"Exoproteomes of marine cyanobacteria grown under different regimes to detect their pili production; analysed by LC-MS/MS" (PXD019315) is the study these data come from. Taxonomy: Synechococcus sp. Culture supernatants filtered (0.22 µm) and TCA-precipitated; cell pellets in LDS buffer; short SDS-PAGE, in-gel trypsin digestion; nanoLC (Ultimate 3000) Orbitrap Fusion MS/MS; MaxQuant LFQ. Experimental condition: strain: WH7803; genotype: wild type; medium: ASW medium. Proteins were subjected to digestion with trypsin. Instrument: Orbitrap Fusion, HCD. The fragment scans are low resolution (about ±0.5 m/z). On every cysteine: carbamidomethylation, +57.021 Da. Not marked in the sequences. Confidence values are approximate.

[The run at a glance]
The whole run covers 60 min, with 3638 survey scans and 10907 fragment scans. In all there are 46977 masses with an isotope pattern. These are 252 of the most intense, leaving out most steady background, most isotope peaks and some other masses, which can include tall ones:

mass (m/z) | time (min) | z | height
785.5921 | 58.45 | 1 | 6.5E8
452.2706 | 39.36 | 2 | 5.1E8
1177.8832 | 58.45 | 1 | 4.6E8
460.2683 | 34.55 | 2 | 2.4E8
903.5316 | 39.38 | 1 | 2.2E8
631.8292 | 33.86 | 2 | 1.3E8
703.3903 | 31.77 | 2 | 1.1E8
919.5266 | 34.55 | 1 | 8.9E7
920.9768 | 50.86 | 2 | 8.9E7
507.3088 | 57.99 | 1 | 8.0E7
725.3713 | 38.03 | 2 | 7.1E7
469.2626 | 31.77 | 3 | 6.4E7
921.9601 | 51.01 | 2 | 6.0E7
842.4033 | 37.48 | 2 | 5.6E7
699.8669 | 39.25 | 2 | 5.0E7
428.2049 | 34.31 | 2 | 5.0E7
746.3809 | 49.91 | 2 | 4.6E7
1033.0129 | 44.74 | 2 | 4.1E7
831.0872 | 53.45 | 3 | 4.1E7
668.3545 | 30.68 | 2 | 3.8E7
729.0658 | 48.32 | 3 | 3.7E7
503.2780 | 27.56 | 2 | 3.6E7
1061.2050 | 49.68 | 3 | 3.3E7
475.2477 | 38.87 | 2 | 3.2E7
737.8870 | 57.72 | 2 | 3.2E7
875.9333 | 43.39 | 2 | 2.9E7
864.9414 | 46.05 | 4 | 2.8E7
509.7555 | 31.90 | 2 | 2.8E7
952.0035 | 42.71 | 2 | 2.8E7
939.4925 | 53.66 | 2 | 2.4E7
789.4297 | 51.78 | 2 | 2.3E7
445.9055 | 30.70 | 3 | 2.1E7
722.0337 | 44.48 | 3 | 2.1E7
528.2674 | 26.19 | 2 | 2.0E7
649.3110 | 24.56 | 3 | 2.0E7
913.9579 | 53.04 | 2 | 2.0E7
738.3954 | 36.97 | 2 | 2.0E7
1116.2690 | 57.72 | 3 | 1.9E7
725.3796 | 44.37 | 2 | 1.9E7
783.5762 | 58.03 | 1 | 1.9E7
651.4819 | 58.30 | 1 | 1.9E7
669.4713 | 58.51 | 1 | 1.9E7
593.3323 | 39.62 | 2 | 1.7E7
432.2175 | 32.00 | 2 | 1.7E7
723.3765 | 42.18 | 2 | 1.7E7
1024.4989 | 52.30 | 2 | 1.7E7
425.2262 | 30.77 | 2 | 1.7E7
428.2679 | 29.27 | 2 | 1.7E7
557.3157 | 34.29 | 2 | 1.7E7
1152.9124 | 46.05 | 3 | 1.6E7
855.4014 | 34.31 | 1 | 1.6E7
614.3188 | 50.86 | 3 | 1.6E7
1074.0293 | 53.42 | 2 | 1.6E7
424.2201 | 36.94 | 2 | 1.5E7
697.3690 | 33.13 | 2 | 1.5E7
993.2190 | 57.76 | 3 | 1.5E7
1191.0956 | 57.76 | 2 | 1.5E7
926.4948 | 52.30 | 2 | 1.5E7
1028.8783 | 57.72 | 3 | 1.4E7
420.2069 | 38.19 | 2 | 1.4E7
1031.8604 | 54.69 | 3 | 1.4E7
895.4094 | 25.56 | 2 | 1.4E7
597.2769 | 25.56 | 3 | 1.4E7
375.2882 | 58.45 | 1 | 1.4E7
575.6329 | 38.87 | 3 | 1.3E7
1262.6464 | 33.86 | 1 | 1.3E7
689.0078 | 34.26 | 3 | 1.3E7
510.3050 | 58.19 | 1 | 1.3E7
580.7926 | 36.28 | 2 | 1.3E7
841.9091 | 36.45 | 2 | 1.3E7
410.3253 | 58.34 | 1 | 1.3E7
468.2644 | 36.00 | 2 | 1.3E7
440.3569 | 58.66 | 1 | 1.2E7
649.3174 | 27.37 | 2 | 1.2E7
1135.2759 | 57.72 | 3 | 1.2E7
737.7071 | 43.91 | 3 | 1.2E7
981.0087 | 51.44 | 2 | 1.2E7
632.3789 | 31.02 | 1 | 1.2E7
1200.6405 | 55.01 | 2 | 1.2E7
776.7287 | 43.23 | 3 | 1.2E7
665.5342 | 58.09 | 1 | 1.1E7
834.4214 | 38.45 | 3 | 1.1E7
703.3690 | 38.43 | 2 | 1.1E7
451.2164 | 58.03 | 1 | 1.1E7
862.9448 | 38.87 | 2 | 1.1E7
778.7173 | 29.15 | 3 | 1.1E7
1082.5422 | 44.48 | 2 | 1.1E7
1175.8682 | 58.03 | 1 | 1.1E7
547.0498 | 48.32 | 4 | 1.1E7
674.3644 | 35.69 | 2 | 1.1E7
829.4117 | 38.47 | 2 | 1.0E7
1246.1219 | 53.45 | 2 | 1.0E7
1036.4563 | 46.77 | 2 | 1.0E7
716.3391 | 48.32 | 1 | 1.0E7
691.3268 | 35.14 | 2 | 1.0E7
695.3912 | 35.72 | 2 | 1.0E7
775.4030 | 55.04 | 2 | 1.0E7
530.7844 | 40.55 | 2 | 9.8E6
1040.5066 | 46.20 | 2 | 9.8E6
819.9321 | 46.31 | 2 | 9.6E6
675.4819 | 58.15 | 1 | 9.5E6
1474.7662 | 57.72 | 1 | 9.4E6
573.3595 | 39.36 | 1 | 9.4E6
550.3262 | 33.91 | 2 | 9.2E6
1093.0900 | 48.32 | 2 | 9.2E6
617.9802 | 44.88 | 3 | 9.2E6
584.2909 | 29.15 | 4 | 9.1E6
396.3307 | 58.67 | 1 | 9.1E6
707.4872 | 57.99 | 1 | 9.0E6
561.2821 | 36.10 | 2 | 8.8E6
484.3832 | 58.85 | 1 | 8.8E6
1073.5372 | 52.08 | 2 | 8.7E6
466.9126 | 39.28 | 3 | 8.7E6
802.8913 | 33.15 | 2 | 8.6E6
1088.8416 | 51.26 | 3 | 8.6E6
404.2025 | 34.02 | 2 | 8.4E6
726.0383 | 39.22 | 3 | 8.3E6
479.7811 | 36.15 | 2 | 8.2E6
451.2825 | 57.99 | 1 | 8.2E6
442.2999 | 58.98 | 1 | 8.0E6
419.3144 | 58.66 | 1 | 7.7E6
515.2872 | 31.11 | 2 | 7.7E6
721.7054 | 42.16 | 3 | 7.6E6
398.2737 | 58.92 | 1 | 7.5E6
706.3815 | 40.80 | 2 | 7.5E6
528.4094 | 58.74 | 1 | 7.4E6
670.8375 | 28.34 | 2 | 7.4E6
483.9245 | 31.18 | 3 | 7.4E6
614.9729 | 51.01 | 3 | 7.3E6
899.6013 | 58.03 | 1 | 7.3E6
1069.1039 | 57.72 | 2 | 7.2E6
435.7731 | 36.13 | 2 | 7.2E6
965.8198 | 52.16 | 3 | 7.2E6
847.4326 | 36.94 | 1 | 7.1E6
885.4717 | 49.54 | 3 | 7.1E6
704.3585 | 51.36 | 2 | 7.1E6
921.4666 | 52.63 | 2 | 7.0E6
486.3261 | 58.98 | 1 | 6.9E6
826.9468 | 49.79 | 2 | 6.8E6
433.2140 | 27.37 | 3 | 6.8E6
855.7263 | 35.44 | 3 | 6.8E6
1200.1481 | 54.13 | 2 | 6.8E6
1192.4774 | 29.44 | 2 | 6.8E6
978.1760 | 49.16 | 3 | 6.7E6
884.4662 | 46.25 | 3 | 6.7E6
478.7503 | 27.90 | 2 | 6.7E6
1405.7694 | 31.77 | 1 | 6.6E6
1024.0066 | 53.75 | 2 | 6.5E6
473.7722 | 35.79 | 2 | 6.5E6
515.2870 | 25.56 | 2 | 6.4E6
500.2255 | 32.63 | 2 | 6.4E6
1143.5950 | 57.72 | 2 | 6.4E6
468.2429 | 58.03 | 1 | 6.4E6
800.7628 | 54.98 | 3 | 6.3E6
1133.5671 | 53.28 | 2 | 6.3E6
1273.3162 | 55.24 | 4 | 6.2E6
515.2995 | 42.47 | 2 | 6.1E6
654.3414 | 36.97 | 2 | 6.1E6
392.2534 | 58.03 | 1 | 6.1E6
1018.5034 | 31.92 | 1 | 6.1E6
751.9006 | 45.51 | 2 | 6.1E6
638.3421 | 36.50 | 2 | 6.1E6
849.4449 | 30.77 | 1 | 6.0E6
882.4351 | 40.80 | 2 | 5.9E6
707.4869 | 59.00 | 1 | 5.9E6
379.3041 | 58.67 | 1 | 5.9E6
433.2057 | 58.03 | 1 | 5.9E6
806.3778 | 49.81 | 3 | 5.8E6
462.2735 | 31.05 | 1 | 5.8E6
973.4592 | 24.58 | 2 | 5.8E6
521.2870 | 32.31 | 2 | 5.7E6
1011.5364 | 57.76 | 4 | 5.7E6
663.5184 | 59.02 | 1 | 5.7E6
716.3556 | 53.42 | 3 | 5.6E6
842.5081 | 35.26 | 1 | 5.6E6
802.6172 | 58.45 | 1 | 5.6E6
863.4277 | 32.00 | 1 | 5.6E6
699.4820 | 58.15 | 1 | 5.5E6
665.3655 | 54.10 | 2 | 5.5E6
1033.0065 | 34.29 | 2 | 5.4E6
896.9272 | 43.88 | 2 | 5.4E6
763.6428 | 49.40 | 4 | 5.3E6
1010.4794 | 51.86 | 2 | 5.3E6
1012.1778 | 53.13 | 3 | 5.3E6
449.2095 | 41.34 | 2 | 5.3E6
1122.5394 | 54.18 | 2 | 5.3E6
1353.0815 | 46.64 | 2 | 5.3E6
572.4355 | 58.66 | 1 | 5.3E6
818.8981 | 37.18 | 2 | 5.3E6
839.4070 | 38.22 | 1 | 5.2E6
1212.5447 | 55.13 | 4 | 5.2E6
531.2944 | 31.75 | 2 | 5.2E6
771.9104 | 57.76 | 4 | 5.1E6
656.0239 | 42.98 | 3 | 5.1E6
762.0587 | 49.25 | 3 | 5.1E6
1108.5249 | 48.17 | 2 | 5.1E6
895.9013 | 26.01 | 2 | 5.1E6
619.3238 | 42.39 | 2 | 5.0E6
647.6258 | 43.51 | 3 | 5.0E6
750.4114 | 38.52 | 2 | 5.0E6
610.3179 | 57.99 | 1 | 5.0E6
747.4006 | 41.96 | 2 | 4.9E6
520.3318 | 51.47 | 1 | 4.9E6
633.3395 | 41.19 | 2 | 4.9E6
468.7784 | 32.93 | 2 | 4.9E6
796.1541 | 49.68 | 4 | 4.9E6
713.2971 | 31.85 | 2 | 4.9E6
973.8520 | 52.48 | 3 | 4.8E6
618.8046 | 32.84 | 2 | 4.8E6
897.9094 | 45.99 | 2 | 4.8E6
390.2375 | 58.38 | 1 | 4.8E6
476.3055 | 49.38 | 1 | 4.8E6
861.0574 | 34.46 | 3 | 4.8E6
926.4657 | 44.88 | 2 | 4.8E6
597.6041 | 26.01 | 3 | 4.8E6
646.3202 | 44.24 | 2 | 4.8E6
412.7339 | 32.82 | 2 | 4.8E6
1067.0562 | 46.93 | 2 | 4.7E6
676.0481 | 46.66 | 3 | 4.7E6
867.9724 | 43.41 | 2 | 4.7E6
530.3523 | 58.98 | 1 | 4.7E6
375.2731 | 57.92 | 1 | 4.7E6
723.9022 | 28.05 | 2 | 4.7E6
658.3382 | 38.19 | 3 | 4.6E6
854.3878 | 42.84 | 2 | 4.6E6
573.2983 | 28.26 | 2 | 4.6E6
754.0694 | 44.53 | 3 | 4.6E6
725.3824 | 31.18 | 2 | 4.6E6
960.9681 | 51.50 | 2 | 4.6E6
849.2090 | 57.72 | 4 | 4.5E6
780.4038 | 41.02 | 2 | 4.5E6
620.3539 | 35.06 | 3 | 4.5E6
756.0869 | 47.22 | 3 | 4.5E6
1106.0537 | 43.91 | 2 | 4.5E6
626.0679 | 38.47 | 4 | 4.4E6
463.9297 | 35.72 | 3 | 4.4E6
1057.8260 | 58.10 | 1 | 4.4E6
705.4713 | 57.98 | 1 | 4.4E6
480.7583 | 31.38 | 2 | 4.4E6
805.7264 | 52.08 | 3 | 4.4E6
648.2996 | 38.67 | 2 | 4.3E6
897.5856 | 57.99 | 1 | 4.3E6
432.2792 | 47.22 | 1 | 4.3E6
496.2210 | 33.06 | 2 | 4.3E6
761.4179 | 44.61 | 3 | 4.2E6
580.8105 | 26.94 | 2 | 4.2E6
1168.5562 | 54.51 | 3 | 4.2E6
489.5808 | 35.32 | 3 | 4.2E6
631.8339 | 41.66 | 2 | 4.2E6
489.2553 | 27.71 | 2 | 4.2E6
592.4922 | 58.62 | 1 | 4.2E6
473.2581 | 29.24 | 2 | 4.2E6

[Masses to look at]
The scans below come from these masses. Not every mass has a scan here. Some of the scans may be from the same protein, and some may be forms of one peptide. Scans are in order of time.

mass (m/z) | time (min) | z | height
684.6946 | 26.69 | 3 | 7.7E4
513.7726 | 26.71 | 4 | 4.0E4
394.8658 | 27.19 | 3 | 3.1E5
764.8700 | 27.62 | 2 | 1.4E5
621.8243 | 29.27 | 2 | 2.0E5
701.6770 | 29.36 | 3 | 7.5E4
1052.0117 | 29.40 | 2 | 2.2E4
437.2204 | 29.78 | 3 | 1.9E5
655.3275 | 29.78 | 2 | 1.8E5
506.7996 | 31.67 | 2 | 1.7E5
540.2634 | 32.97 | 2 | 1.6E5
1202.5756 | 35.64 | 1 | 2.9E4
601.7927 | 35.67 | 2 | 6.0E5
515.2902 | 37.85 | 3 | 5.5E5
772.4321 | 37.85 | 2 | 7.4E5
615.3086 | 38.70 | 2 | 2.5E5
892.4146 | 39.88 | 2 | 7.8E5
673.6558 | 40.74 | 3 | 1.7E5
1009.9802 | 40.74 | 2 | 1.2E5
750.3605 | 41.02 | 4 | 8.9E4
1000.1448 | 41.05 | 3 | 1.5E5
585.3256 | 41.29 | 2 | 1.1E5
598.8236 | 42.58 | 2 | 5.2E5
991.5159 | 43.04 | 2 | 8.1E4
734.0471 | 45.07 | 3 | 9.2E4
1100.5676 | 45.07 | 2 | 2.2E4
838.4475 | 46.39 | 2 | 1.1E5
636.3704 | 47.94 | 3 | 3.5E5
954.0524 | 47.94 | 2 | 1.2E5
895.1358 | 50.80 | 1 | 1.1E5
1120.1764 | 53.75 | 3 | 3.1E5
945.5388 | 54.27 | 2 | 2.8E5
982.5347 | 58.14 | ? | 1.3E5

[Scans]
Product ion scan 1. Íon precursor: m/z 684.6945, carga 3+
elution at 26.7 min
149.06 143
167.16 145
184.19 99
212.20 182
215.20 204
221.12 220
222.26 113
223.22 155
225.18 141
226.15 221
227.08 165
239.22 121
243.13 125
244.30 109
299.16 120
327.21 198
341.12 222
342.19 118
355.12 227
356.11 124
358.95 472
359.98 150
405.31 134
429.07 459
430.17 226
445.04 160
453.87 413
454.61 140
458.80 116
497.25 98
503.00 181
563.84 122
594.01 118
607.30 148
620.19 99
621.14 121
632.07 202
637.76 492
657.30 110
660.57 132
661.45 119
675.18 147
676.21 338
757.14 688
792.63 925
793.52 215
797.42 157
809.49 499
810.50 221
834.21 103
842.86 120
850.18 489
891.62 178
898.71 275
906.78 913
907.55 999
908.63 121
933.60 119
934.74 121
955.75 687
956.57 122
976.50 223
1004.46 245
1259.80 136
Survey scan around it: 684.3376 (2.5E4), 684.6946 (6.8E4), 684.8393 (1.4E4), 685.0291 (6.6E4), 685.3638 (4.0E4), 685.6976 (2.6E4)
Best candidate: AAPNDAPRPANAPPSRPQPK
Match probability: 0.90
Not ruled out: -
Annotation:
y15(2+) or b16(2+): 792.63
y8: 906.78
y14(2+): 757.14
y18(2+): 955.75
y7: 809.49
y18(3+): 637.76
y16(2+): 850.18
y8(2+): 453.87
y7 M+1: 810.50
a3: 212.20
y12: 1259.80

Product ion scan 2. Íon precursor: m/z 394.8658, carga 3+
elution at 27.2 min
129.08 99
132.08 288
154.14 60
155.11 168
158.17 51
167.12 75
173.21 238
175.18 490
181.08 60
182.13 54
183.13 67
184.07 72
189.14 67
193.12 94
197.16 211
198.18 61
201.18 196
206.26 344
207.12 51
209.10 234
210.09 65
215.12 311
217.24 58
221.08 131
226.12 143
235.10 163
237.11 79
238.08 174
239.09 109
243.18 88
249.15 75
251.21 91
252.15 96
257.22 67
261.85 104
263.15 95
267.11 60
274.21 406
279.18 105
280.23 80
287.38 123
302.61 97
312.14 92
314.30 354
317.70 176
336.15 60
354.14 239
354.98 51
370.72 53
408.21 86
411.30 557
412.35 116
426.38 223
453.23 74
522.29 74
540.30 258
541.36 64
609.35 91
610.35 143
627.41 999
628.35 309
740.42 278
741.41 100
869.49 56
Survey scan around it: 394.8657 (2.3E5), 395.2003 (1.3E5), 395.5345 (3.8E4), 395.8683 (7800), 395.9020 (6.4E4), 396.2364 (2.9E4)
Best candidate: none found

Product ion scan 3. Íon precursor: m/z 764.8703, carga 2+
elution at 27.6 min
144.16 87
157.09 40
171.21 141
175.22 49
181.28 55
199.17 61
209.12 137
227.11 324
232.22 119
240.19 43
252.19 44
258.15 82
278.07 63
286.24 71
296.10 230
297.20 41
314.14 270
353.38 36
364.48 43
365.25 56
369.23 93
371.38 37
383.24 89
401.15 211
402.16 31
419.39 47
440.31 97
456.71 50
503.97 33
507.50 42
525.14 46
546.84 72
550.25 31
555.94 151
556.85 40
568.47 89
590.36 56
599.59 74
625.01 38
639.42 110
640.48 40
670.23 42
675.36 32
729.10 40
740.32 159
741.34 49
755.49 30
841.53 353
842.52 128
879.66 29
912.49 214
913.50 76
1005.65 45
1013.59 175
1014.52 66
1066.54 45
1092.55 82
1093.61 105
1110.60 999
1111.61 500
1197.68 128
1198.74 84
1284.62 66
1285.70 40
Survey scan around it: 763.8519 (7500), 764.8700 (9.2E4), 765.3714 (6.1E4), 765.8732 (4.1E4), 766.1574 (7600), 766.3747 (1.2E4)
Best candidate: [Acetyl]-TTSSPTATTAQAHGR
Match probability: 0.99
Not ruled out: -
Annotation:
y11: 1110.60
y11 M+1: 1111.61
y8: 841.53
b2-H2O: 227.11
b3-H2O: 314.14
y9: 912.49
b4-H2O: 401.15
y10: 1013.59
y7: 740.32
y11(2+): 555.94
y8 M+1: 842.52
y12: 1197.68
y2: 232.22
y6: 639.42
y11-NH3: 1093.61
y4: 440.31
y3: 369.23
y5: 568.47
b1: 144.16
y12 M+1: 1198.74
y11-H2O: 1092.55
y9 M+1: 913.50
y13: 1284.62
y10 M+1: 1014.52
y9(2+): 456.71
y7 M+1: 741.34
y1: 175.22
b4: 419.39
y10(2+): 507.50
y6 M+1: 640.48
y1-H2O: 157.09
y13 M+1: 1285.70
b4-H2O M+1: 402.16

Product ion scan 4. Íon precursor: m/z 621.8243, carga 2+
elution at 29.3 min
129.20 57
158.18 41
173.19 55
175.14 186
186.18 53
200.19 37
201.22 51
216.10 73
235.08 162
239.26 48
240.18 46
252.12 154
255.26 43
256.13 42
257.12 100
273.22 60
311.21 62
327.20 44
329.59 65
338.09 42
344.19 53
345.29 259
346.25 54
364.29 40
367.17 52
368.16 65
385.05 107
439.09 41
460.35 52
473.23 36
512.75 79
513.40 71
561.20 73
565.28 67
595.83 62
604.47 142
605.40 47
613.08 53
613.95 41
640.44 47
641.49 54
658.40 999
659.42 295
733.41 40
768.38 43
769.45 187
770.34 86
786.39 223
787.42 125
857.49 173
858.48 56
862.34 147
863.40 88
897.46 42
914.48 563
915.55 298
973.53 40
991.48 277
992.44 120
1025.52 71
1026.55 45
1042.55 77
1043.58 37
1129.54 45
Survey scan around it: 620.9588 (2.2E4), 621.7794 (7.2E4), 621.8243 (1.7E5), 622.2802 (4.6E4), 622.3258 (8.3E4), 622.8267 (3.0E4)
Best candidate: LSQGAQPTDAVR
Match probability: 0.99
Not ruled out: -
Annotation:
y6: 658.40
y9: 914.48
y9 M+1: 915.55
y6 M+1: 659.42
y3: 345.29
y7: 786.39
y7-NH3: 769.45
y1: 175.14
y8: 857.49
y7 M+1: 787.42
y2-NH3: 257.12
y7-NH3 M+1: 770.34
y10: 1042.55
y5: 561.20
y10-NH3: 1025.52
y11(2+): 565.28
b4-H2O: 368.16
b3-H2O: 311.21
y8 M+1: 858.48
a2: 173.19
y4: 460.35
b2: 201.22
y6-H2O: 640.44
y11: 1129.54
y10-NH3 M+1: 1026.55
y3-H2O: 327.20
y7-H2O: 768.38
y9-NH3: 897.46
y1-NH3: 158.18
y10 M+1: 1043.58

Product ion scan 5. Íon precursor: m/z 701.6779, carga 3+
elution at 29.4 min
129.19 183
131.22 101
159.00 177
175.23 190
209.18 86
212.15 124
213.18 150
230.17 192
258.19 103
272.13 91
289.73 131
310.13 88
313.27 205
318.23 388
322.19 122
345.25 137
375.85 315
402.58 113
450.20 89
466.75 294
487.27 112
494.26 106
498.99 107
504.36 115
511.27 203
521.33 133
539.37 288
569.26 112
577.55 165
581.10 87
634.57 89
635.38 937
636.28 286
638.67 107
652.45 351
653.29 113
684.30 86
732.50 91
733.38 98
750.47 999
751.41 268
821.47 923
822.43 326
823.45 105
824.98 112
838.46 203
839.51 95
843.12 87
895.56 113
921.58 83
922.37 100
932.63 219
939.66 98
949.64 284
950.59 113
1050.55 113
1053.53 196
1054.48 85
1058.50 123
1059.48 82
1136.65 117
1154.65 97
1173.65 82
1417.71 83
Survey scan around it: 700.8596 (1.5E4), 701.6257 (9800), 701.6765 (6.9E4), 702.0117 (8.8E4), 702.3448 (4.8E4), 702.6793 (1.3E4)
Best candidate: ASATAHIGETNTQAN[Deamidated]GGAKFR
Match probability: 0.98
Not ruled out: -
Annotation:
y7: 750.47
y6: 635.38
y8: 821.47
y6(2+): 318.23
b7: 652.45
y8 M+1: 822.43
y7(2+): 375.85
b6: 539.37
y6 M+1: 636.28
y9: 949.64
y7 M+1: 751.41
b4-H2O: 313.27
b9: 838.46
a6: 511.27
b11: 1053.53
b3: 230.17
y1: 175.23
b2: 159.00
y4: 521.33
y5(2+): 289.73
b3-H2O: 212.15
y2: 322.19
y4-NH3: 504.36
b7 M+1: 653.29
y9 M+1: 950.59
y10: 1050.55
a2: 131.22
y7-NH3: 733.38
b12: 1154.65
b9 M+1: 839.51
y7-H2O: 732.50
y3: 450.20
b11 M+1: 1054.48

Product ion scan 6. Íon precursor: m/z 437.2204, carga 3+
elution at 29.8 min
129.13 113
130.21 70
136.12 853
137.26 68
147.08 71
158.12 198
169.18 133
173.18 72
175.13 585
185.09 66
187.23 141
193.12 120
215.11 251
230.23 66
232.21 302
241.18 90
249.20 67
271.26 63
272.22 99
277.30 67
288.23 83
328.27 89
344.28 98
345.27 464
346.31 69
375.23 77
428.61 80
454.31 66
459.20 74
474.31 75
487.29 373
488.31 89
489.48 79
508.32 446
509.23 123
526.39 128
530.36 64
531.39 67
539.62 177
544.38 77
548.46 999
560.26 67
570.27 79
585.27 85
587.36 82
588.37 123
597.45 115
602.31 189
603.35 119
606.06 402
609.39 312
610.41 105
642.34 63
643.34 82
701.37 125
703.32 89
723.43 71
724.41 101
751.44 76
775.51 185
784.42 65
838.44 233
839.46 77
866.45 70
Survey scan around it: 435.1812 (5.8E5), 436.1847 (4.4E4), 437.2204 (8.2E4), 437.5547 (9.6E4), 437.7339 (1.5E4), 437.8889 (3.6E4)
Best candidate: VDTRNDTYLGR
Match probability: 0.99
Not ruled out: -
Annotation:
y9(2+): 548.46
imm(Y): 136.12
y1: 175.13
y3: 345.27
y4: 508.32
y10(2+): 606.06
y5: 609.39
y2: 232.21
b2: 215.11
y7: 838.44
y1-NH3: 158.12
a2: 187.23
b6: 701.37
y4 M+1: 509.23
y5 M+1: 610.41
y6: 724.41
y3-NH3: 328.27
a3: 288.23
y7 M+1: 839.46
b8-H2O(2+): 474.31
y3(2+): 173.18
b4-H2O: 454.31
b7-H2O: 784.42

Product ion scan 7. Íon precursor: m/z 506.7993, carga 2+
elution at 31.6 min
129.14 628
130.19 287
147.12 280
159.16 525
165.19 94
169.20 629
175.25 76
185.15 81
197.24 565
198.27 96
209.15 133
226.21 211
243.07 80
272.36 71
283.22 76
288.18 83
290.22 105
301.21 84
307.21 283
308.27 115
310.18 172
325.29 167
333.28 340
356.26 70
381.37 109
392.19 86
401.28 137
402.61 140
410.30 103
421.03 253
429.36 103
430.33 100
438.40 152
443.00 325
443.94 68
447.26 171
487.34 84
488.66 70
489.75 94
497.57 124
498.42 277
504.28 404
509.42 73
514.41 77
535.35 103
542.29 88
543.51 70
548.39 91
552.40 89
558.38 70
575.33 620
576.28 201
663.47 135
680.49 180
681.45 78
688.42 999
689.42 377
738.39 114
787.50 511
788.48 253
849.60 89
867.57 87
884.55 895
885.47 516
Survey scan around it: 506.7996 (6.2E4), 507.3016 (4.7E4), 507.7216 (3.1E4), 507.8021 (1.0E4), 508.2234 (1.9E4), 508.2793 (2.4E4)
Best candidate: KPVIAGNWK
Match probability: 0.99
Not ruled out: -
Annotation:
y6: 688.42
y8: 884.55
y1-H2O: 129.14
y5: 575.33
imm(W): 159.16
y8 M+1: 885.47
y7: 787.50
y4: 504.28
y6 M+1: 689.42
y2: 333.28
y8(2+): 443.00
b3-H2O: 307.21
y1: 147.12
y7 M+1: 788.48
b2: 226.21
y5 M+1: 576.28
b7: 680.49
y3: 447.26
b3: 325.29
b4: 438.40
b7-NH3: 663.47
b2-NH3: 209.15
y3-H2O: 429.36
b6-H2O: 548.39
b8-NH3: 849.60
y5(2+): 288.18
b7 M+1: 681.45
b5: 509.42
y5-NH3: 558.38

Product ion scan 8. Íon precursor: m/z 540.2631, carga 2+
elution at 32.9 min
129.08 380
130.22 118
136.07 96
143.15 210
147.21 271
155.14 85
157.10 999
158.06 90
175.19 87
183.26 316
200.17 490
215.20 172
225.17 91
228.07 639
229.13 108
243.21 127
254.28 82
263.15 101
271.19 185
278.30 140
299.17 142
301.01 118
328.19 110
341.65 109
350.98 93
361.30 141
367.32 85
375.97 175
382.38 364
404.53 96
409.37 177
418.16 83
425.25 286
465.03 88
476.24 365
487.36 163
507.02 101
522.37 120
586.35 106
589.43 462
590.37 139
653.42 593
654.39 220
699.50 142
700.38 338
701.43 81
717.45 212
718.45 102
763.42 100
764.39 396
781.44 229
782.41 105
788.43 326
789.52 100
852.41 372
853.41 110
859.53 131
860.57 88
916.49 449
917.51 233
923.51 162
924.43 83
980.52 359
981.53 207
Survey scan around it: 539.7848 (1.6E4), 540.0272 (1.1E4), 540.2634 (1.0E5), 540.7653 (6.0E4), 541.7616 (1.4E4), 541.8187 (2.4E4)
Best candidate: VGAAQIDM[Oxidation]MK
Match probability: 0.85
Not ruled out: VGAAQIDMM[Oxidation]K (0.10)
These differ only in where the modification sits.
Annotation for the leading candidate:
b2: 157.10
b3: 228.07
y5: 653.42
a3: 200.17
b9-NH3: 916.49
y6-NH3: 764.39
a2 or y1-H2O: 129.08
y7: 852.41
y9: 980.52
y3: 425.25
y1: 147.21
b9-NH3 M+1: 917.51
y6: 781.44
y5 M+1: 654.39
y9 M+1: 981.53
a4: 271.19
b5-H2O: 409.37
y8: 923.51
b4: 299.17
y2: 278.30
b6-H2O: 522.37
y7 M+1: 853.41
y6 M+1: 782.41
y6-H2O: 763.42
y8 M+1: 924.43

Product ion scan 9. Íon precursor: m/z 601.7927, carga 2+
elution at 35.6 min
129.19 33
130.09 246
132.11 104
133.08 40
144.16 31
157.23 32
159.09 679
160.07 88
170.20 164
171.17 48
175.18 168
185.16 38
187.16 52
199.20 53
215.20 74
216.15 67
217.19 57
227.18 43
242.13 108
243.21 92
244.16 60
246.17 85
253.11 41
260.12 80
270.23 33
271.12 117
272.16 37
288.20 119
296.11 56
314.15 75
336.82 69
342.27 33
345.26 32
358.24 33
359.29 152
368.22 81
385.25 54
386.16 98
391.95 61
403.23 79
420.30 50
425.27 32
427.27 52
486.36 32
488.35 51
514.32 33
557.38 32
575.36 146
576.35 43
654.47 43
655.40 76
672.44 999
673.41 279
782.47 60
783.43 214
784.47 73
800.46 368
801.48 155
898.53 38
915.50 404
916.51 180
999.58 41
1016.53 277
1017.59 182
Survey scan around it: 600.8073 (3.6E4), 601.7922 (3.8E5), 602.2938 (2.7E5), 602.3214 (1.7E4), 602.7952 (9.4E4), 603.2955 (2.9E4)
Best candidate: WTDQPSELAR
Match probability: 0.99
Not ruled out: -
Annotation:
y6: 672.44
y8: 915.50
y7: 800.46
y6 M+1: 673.41
y9: 1016.53
y7-NH3: 783.43
y9 M+1: 1017.59
y8 M+1: 916.51
y1: 175.18
y7 M+1: 801.48
y3: 359.29
y5: 575.36
b2: 288.20
b2-NH3: 271.12
b3-NH3: 386.16
y2: 246.17
a2: 260.12
b3: 403.23
y6-NH3: 655.40
y7-NH3 M+1: 784.47
y6(2+): 336.82
y7-H2O: 782.47
b3-H2O: 385.25
y4: 488.35
y6-H2O: 654.47
y5 M+1: 576.35
y9-NH3: 999.58
y8-NH3: 898.53
y3-NH3: 342.27
b2-H2O: 270.23
b4-NH3: 514.32
y5-H2O: 557.38
y1-H2O: 157.23

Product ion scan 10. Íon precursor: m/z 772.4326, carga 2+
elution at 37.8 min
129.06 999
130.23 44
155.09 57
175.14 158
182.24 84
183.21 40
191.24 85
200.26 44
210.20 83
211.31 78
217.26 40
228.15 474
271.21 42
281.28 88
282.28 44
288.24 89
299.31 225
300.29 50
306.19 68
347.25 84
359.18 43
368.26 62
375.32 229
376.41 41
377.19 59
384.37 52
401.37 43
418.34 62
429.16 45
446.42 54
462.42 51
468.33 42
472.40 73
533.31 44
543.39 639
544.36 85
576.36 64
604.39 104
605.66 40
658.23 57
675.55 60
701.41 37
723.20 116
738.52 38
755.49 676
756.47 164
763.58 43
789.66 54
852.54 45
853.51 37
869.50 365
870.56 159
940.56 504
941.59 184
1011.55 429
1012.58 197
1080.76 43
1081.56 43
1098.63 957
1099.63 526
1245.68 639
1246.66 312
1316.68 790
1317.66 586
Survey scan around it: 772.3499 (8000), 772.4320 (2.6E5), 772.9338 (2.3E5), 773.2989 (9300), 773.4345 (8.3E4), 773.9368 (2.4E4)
Best candidate: VKAFSAANPDAALIR
Match probability: 0.99
Not ruled out: -
Annotation:
y11: 1098.63
y13: 1316.68
y7: 755.49
y12: 1245.68
y5: 543.39
y13 M+1: 1317.66
y11 M+1: 1099.63
y9: 940.56
b2: 228.15
y10: 1011.55
y8: 869.50
y12 M+1: 1246.66
b3: 299.31
y10 M+1: 1012.58
y9 M+1: 941.59
y7 M+1: 756.47
y8 M+1: 870.56
y1: 175.14
y14(2+): 723.20
b6: 604.39
y2: 288.24
b3-H2O: 281.28
y5 M+1: 544.36
b2-H2O: 210.20
y4: 472.40
a6: 576.36
a4: 418.34
b7: 675.55
b4: 446.42
y3-NH3: 384.37
y8-NH3: 852.54
b4-NH3: 429.16
a2: 200.26
b5: 533.31
y3: 401.37
parent-H2O(2+): 763.58
y7-NH3: 738.52

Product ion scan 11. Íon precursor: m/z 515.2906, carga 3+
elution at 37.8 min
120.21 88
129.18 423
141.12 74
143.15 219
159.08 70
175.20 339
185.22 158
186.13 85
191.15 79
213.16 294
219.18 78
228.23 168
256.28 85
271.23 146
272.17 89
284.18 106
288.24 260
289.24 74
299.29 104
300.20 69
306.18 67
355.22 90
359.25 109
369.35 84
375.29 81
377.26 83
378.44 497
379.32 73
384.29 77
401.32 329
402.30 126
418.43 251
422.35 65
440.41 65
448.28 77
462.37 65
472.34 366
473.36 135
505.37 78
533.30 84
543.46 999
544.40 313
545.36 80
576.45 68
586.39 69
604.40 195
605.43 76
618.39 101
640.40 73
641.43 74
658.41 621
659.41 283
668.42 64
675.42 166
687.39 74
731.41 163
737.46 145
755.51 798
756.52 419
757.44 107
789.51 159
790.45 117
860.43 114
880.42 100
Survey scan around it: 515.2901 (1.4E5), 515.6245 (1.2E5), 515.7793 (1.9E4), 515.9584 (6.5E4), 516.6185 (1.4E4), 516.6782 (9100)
The same neutral mass as scan 10, at another charge and at about the same time. Shared peaks include scan 10's b6, b7, y1, y2, y3, y4, y5 and y7.
Best candidate: VKAFSAANPDAALIR
Match probability: 0.99
Not ruled out: -
Annotation:
y5: 543.46
y7: 755.51
y6: 658.41
y7(2+): 378.44
y7 M+1: 756.52
y4: 472.34
y1: 175.20
y3: 401.32
y5 M+1: 544.40
y6 M+1: 659.41
y2: 288.24
b6: 604.40
b2: 228.23
b7: 675.42
b8: 789.51
a3 or y2-NH3: 271.23
y7-H2O: 737.46
y4 M+1: 473.36
y3 M+1: 402.30
b3: 299.29
imm(F): 120.21
b5: 533.30
y7-H2O(2+): 369.35
a5: 505.37
y3-NH3: 384.29
b6 M+1: 605.43
y6-NH3: 641.43
y6-H2O: 640.40
b6-H2O: 586.39
a6: 576.45

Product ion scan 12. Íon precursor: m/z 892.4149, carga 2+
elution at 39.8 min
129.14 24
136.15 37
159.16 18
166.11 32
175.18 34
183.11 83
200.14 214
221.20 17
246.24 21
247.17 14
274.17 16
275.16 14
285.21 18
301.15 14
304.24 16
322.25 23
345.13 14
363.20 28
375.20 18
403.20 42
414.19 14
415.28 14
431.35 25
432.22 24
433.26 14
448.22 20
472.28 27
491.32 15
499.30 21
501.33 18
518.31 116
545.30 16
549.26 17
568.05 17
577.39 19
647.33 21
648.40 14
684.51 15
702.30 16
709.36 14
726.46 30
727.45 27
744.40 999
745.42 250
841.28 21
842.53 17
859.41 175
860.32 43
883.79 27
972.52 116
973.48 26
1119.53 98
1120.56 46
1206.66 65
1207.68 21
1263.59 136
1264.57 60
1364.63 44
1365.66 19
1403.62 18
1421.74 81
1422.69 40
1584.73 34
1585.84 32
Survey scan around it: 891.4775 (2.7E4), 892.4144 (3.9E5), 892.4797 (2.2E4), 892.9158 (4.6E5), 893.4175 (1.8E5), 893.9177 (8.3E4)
Best candidate: no confident match

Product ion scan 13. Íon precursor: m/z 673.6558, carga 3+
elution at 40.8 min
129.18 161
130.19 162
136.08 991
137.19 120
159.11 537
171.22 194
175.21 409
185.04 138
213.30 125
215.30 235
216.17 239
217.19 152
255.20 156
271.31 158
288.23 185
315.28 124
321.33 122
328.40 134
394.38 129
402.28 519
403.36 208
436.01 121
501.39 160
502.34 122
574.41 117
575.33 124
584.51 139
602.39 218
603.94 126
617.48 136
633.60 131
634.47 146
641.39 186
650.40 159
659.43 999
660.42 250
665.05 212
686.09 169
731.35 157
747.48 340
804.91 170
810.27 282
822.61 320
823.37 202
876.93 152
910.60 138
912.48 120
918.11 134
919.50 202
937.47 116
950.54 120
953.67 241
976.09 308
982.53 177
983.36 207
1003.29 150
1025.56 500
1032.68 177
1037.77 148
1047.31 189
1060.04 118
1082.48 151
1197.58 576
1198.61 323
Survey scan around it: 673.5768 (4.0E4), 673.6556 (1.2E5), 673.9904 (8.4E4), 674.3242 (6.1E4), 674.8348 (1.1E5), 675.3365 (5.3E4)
Best candidate: LTNRFDYDGDYGTVLNR
Match probability: 0.99
Not ruled out: -
Annotation:
y6: 659.43
imm(Y): 136.08
b10: 1197.58
y3: 402.28
b8: 1025.56
y1: 175.21
b6: 747.48
b10 M+1: 1198.61
y7: 822.61
y6 M+1: 660.42
y16(2+): 953.67
b2: 215.30
y5: 602.39
y8-H2O: 919.50
y4: 501.39
b9: 1082.48
b7: 910.60
y8: 937.47

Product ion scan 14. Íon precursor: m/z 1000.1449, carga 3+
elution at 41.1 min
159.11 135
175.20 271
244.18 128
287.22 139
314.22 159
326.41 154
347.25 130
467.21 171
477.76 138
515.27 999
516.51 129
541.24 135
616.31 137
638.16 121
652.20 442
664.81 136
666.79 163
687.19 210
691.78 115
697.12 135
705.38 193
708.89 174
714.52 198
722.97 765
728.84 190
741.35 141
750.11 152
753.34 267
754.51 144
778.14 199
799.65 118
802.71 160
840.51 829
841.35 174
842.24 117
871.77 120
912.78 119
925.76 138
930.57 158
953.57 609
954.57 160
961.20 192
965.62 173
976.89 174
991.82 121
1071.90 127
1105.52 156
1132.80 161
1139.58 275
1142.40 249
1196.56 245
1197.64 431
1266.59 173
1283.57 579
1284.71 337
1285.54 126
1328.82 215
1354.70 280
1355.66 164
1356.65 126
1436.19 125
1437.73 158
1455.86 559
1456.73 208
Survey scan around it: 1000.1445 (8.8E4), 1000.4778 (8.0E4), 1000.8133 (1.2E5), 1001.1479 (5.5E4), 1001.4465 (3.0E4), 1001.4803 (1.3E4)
Best candidate: AAGSGGGTSAKDELGNAVTASGWLSTHPAGDR
Match probability: 0.90
Not ruled out: -
Annotation:
y5: 515.27
y8: 840.51
b17(2+): 722.97
y9: 953.57
y12: 1283.57
y14: 1455.86
y6: 652.20
y12 M+1: 1284.71
y13: 1354.70
y10: 1139.58
y1: 175.20
y7: 753.34
y11: 1196.56
b16(2+): 687.19
y14 M+1: 1456.73
y15(2+): 778.14
y8 M+1: 841.35
y12-NH3: 1266.59
y13 M+1: 1355.66
y9 M+1: 954.57
b22(2+): 930.57
y14-H2O: 1437.73
y7 M+1: 754.51
b4: 287.22
imm(W): 159.11
b8-H2O: 541.24
y3: 347.25

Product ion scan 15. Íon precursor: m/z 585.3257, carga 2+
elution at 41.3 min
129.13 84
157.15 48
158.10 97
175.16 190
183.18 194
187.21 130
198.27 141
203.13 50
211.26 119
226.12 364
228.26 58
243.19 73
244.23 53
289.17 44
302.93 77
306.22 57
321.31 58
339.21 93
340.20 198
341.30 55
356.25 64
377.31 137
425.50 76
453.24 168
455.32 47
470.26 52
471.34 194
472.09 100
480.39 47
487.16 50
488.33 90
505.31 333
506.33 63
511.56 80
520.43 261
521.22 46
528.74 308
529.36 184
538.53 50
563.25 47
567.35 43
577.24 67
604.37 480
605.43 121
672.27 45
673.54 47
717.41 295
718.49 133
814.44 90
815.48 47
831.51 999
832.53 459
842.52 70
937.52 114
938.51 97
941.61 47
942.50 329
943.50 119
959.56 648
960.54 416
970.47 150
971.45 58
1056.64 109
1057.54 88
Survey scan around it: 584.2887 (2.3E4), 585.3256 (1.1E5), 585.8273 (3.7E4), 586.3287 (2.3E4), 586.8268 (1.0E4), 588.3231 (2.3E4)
Best candidate: LPQNLVQAMR
Match probability: 0.99
Not ruled out: -
Annotation:
y7: 831.51
y8: 959.56
y5: 604.37
y7 M+1: 832.53
y8 M+1: 960.54
y4: 505.31
y8-NH3: 942.50
y9(2+): 528.74
y6: 717.41
a2: 183.18
y1: 175.16
b4: 453.24
y3: 377.31
y6 M+1: 718.49
y5 M+1: 605.43
y8-NH3 M+1: 943.50
b2: 211.26
y9: 1056.64
y1-NH3: 158.10
b3: 339.21
y7-NH3: 814.44
y4-NH3: 488.33
y9 M+1: 1057.54
y5(2+): 302.93
y4 M+1: 506.33
b3-H2O: 321.31
y2: 306.22
y1-H2O: 157.15
y8(2+): 480.39
y7-NH3 M+1: 815.48
y8-H2O: 941.61
y2-NH3: 289.17

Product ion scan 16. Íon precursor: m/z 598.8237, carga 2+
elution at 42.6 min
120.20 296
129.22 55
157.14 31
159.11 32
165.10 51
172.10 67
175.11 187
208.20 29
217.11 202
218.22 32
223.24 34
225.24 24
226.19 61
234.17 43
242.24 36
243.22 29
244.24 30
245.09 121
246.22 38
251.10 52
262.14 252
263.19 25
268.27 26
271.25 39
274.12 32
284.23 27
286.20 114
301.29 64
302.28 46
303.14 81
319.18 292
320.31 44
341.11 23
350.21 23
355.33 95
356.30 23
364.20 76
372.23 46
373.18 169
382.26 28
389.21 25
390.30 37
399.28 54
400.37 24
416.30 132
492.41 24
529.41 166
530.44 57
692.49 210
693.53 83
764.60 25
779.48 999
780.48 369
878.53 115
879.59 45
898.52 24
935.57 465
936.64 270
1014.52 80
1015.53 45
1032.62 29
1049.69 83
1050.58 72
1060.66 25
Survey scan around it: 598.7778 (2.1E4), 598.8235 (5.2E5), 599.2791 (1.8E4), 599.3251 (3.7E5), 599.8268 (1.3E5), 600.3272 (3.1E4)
Best candidate: FNGVSYIIQR
Match probability: 0.99
Not ruled out: -
Annotation:
y6: 779.48
y8: 935.57
y6 M+1: 780.48
b3: 319.18
y8 M+1: 936.64
b2: 262.14
y5: 692.49
y1: 175.11
y4: 529.41
y3: 416.30
b2-NH3: 245.09
y7: 878.53
y2-NH3: 286.20
y9: 1049.69
y5 M+1: 693.53
y2: 303.14
b3-H2O: 301.29
y4 M+1: 530.44
y3-NH3: 399.28
y7 M+1: 879.59
a2: 234.17
y1-H2O: 157.14
b2-H2O: 244.24
y9-NH3: 1032.62

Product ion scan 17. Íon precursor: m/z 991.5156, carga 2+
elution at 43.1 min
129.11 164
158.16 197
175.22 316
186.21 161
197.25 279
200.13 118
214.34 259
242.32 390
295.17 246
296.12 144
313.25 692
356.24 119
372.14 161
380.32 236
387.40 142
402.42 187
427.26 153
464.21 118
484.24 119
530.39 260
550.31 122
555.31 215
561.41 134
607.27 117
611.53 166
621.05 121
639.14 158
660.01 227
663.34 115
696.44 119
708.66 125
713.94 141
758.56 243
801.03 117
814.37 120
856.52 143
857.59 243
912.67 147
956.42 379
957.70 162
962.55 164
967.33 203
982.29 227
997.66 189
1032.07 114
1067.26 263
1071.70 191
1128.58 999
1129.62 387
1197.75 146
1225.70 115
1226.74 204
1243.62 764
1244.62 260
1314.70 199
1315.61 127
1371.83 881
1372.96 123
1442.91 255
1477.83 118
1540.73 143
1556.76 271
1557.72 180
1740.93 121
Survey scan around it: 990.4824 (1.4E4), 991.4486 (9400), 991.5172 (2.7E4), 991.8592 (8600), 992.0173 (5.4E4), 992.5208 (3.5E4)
Best candidate: QIAINAGAN[Deamidated]GDVVVEQVQR
Match probability: 0.95
Not ruled out: -
Annotation:
y10: 1128.58
y13: 1371.83
y11: 1243.62
b3: 313.25
b2: 242.32
y10 M+1: 1129.62
y8: 956.42
y1: 175.22
y15: 1556.76
y11 M+1: 1244.62
y4: 530.39
a2: 214.34
y14: 1442.91
b3-H2O: 295.17
y6: 758.56
y7: 857.59
y11-NH3: 1226.74
y12: 1314.70
y1-NH3: 158.16
y9: 1071.70
y3: 402.42
y15 M+1: 1557.72
b6: 611.53
y12 M+1: 1315.61
y13 M+1: 1372.96
y17: 1740.93
y11-H2O: 1225.70

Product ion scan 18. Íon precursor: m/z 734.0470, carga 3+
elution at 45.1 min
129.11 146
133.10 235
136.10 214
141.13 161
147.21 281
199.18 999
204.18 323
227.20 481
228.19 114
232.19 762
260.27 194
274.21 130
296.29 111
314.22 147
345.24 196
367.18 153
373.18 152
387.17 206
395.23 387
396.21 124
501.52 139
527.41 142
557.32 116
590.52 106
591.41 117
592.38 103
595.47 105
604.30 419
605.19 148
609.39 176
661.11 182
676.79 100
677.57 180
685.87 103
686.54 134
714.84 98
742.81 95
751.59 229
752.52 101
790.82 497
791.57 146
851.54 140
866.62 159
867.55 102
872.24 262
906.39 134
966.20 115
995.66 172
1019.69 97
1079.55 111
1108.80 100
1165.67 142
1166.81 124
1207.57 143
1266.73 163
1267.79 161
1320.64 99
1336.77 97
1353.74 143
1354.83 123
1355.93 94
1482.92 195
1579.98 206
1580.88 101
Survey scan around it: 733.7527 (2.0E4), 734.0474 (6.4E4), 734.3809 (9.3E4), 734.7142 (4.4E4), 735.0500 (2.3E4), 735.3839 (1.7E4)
Best candidate: IICAYPESTGLEDHLQIIK
Match probability: 0.99
Not ruled out: -
Annotation:
a2: 199.18
y14(2+): 790.82
b2: 227.20
y1: 147.21
y15(2+): 872.24
y6: 751.59
imm(Y): 136.10
b3: 387.17
y14: 1579.98
y13: 1482.92
y2: 260.27
y12(2+): 677.57
y8: 995.66
y11: 1266.73
y11 M+1: 1267.79
y7: 866.62
y1-H2O: 129.11
y12: 1353.74
y14(3+): 527.41
y10: 1165.67
y4: 501.52
y10 M+1: 1166.81
y12 M+1: 1354.83
y7 M+1: 867.55
y6 M+1: 752.52
y14 M+1: 1580.88
y9: 1108.80
y12-NH3: 1336.77

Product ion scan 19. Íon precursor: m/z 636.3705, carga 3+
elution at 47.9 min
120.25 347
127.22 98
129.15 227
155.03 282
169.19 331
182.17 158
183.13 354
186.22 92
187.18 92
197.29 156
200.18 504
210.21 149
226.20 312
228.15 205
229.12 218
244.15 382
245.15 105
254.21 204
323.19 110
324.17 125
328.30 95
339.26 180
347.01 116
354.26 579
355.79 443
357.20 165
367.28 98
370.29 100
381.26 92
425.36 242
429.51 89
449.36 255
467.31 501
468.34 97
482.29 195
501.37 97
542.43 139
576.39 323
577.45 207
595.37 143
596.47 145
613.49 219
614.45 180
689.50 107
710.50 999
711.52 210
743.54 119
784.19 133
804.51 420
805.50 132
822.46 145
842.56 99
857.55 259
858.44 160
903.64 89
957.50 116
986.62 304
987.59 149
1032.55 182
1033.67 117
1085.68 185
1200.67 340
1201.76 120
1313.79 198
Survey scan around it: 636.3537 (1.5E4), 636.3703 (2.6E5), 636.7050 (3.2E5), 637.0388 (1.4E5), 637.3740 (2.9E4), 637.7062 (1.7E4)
Best candidate: QVIGPVLDVEFPAGKLPK
Match probability: 0.99
Not ruled out: -
Annotation:
y7: 710.50
b7(2+): 354.26
a2: 200.18
y4-H2O: 467.31
y7(2+): 355.79
b8-H2O: 804.51
y2: 244.15
imm(F): 120.25
y11: 1200.67
b6-H2O: 576.39
y2-H2O: 226.20
y9: 986.62
y8: 857.55
y1-H2O: 129.15
y6: 613.49
y7 M+1: 711.52
b2: 228.15
y12: 1313.79
y10: 1085.68
b10-H2O: 1032.55
y3-H2O: 339.26
y3: 357.20
y8 M+1: 858.44
y9 M+1: 987.59
b2-H2O: 210.21
b8: 822.46
y6-H2O: 595.37
y5: 542.43
y15(2+): 784.19
b3-NH3: 324.17
y11 M+1: 1201.76
b10-H2O M+1: 1033.67
b3-H2O: 323.19
b7-H2O: 689.50
a4: 370.29
b4-NH3: 381.26
y8(2+): 429.51

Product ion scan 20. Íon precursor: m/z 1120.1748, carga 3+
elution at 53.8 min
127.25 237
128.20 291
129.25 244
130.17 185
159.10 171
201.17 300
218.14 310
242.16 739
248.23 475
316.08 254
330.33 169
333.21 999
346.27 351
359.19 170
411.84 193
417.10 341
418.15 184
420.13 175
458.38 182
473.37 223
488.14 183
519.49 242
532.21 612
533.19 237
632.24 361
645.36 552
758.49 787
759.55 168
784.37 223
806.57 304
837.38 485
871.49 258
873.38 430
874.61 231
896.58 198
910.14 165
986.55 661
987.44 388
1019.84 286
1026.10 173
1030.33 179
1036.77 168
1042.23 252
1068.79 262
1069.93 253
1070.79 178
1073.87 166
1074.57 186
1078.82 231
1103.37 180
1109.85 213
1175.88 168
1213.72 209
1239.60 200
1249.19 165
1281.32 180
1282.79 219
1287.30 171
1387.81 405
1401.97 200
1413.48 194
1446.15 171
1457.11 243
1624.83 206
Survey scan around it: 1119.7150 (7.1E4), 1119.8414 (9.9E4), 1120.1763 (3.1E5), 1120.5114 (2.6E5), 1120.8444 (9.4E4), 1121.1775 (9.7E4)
Best candidate: GCDISAEEIFVSDGSKCDSSNILDILGEGNR picked at isotope +1
Match probability: 0.50
Not ruled out: GCDISAEEIFVSDGSKCDSSN[Deamidated]ILDILGEGNR (0.05)
The 1 Da shift has two readings: isotope or deamidation.
Annotation for the leading candidate:
b3: 333.21
y7: 758.49
y9: 986.55
y5: 532.21
y6: 645.36
y8: 873.38
y13: 1387.81
y9 M+1: 987.44
y3: 346.27
b2: 218.14
y27(2+): 1457.11
b15(2+): 784.37
y12-H2O: 1282.79
y11: 1213.72
y26(2+): 1413.48
y7 M+1: 759.55

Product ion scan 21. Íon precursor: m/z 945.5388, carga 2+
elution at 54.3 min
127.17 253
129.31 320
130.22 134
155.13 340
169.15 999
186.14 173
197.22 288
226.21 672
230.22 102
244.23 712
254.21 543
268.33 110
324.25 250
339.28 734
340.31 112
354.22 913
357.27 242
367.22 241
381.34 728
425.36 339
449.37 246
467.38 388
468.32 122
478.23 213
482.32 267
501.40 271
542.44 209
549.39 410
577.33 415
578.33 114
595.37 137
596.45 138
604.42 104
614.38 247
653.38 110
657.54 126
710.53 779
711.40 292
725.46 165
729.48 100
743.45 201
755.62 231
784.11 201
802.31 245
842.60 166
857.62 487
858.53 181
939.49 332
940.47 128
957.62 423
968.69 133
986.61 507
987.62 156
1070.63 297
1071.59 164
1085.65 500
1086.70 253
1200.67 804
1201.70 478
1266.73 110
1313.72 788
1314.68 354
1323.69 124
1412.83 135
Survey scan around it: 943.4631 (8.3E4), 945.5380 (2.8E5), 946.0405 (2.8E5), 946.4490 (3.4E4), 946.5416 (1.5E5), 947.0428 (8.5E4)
Compared with scan 19, this peptide measures about 17.03 Da lighter. Recurring here: that scan's y5, y7, y8, y9, y10, y11, y12 and y15(2+).
Best candidate: [Gln->pyro-Glu]-QVIGPVLDVEFPAGKLPK
Match probability: 0.99
Not ruled out: -
Annotation:
y11: 1200.67
y12: 1313.72
y7: 710.53
y3-H2O: 339.28
b4: 381.34
y2: 244.23
y2-H2O: 226.21
y9: 986.61
y10: 1085.65
y8: 857.62
y11 M+1: 1201.70
b6: 577.33
a6: 549.39
y4-H2O: 467.38
y12 M+1: 1314.68
y7 M+1: 711.40
y10 M+1: 1086.70
b3: 324.25
y3: 357.27
y14(2+): 755.62
b5: 478.23
y5: 542.44
y15(2+): 784.11
y8 M+1: 858.53
y9 M+1: 987.62
y6-NH3: 596.45
y6-H2O: 595.37
y13: 1412.83
y9-H2O: 968.69
y12(2+): 657.54
b6 M+1: 578.33

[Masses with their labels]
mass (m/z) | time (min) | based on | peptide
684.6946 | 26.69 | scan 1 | AAPNDAPRPANAPPSRPQPK
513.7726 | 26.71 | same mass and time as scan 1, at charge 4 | AAPNDAPRPANAPPSRPQPK
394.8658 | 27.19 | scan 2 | not assigned
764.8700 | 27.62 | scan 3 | [Acetyl]-TTSSPTATTAQAHGR
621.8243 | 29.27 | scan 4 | LSQGAQPTDAVR
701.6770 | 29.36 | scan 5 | ASATAHIGETNTQAN[Deamidated]GGAKFR
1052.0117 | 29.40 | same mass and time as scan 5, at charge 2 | ASATAHIGETNTQAN[Deamidated]GGAKFR
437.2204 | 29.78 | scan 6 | VDTRNDTYLGR
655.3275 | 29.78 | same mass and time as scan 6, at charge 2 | VDTRNDTYLGR
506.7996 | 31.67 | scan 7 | KPVIAGNWK
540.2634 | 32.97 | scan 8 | VGAAQIDM[Oxidation]MK (site uncertain)
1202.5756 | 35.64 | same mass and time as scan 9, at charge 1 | WTDQPSELAR
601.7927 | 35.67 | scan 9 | WTDQPSELAR
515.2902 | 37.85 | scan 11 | VKAFSAANPDAALIR
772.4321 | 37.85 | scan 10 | VKAFSAANPDAALIR
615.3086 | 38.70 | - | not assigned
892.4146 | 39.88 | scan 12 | not assigned
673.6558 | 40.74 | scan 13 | LTNRFDYDGDYGTVLNR
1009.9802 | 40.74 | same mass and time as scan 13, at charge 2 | LTNRFDYDGDYGTVLNR
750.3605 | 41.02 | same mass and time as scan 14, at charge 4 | AAGSGGGTSAKDELGNAVTASGWLSTHPAGDR
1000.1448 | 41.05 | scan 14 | AAGSGGGTSAKDELGNAVTASGWLSTHPAGDR
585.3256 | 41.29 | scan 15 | LPQNLVQAMR
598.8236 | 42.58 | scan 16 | FNGVSYIIQR
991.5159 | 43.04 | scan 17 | QIAINAGAN[Deamidated]GDVVVEQVQR
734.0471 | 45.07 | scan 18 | IICAYPESTGLEDHLQIIK
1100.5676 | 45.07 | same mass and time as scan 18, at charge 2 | IICAYPESTGLEDHLQIIK
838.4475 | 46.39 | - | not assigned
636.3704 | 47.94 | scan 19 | QVIGPVLDVEFPAGKLPK
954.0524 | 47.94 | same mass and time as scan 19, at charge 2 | QVIGPVLDVEFPAGKLPK
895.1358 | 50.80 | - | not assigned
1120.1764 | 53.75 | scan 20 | GCDISAEEIFVSDGSKCDSSNILDILGEGNR picked at isotope +1 (uncertain)
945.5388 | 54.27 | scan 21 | [Gln->pyro-Glu]-QVIGPVLDVEFPAGKLPK
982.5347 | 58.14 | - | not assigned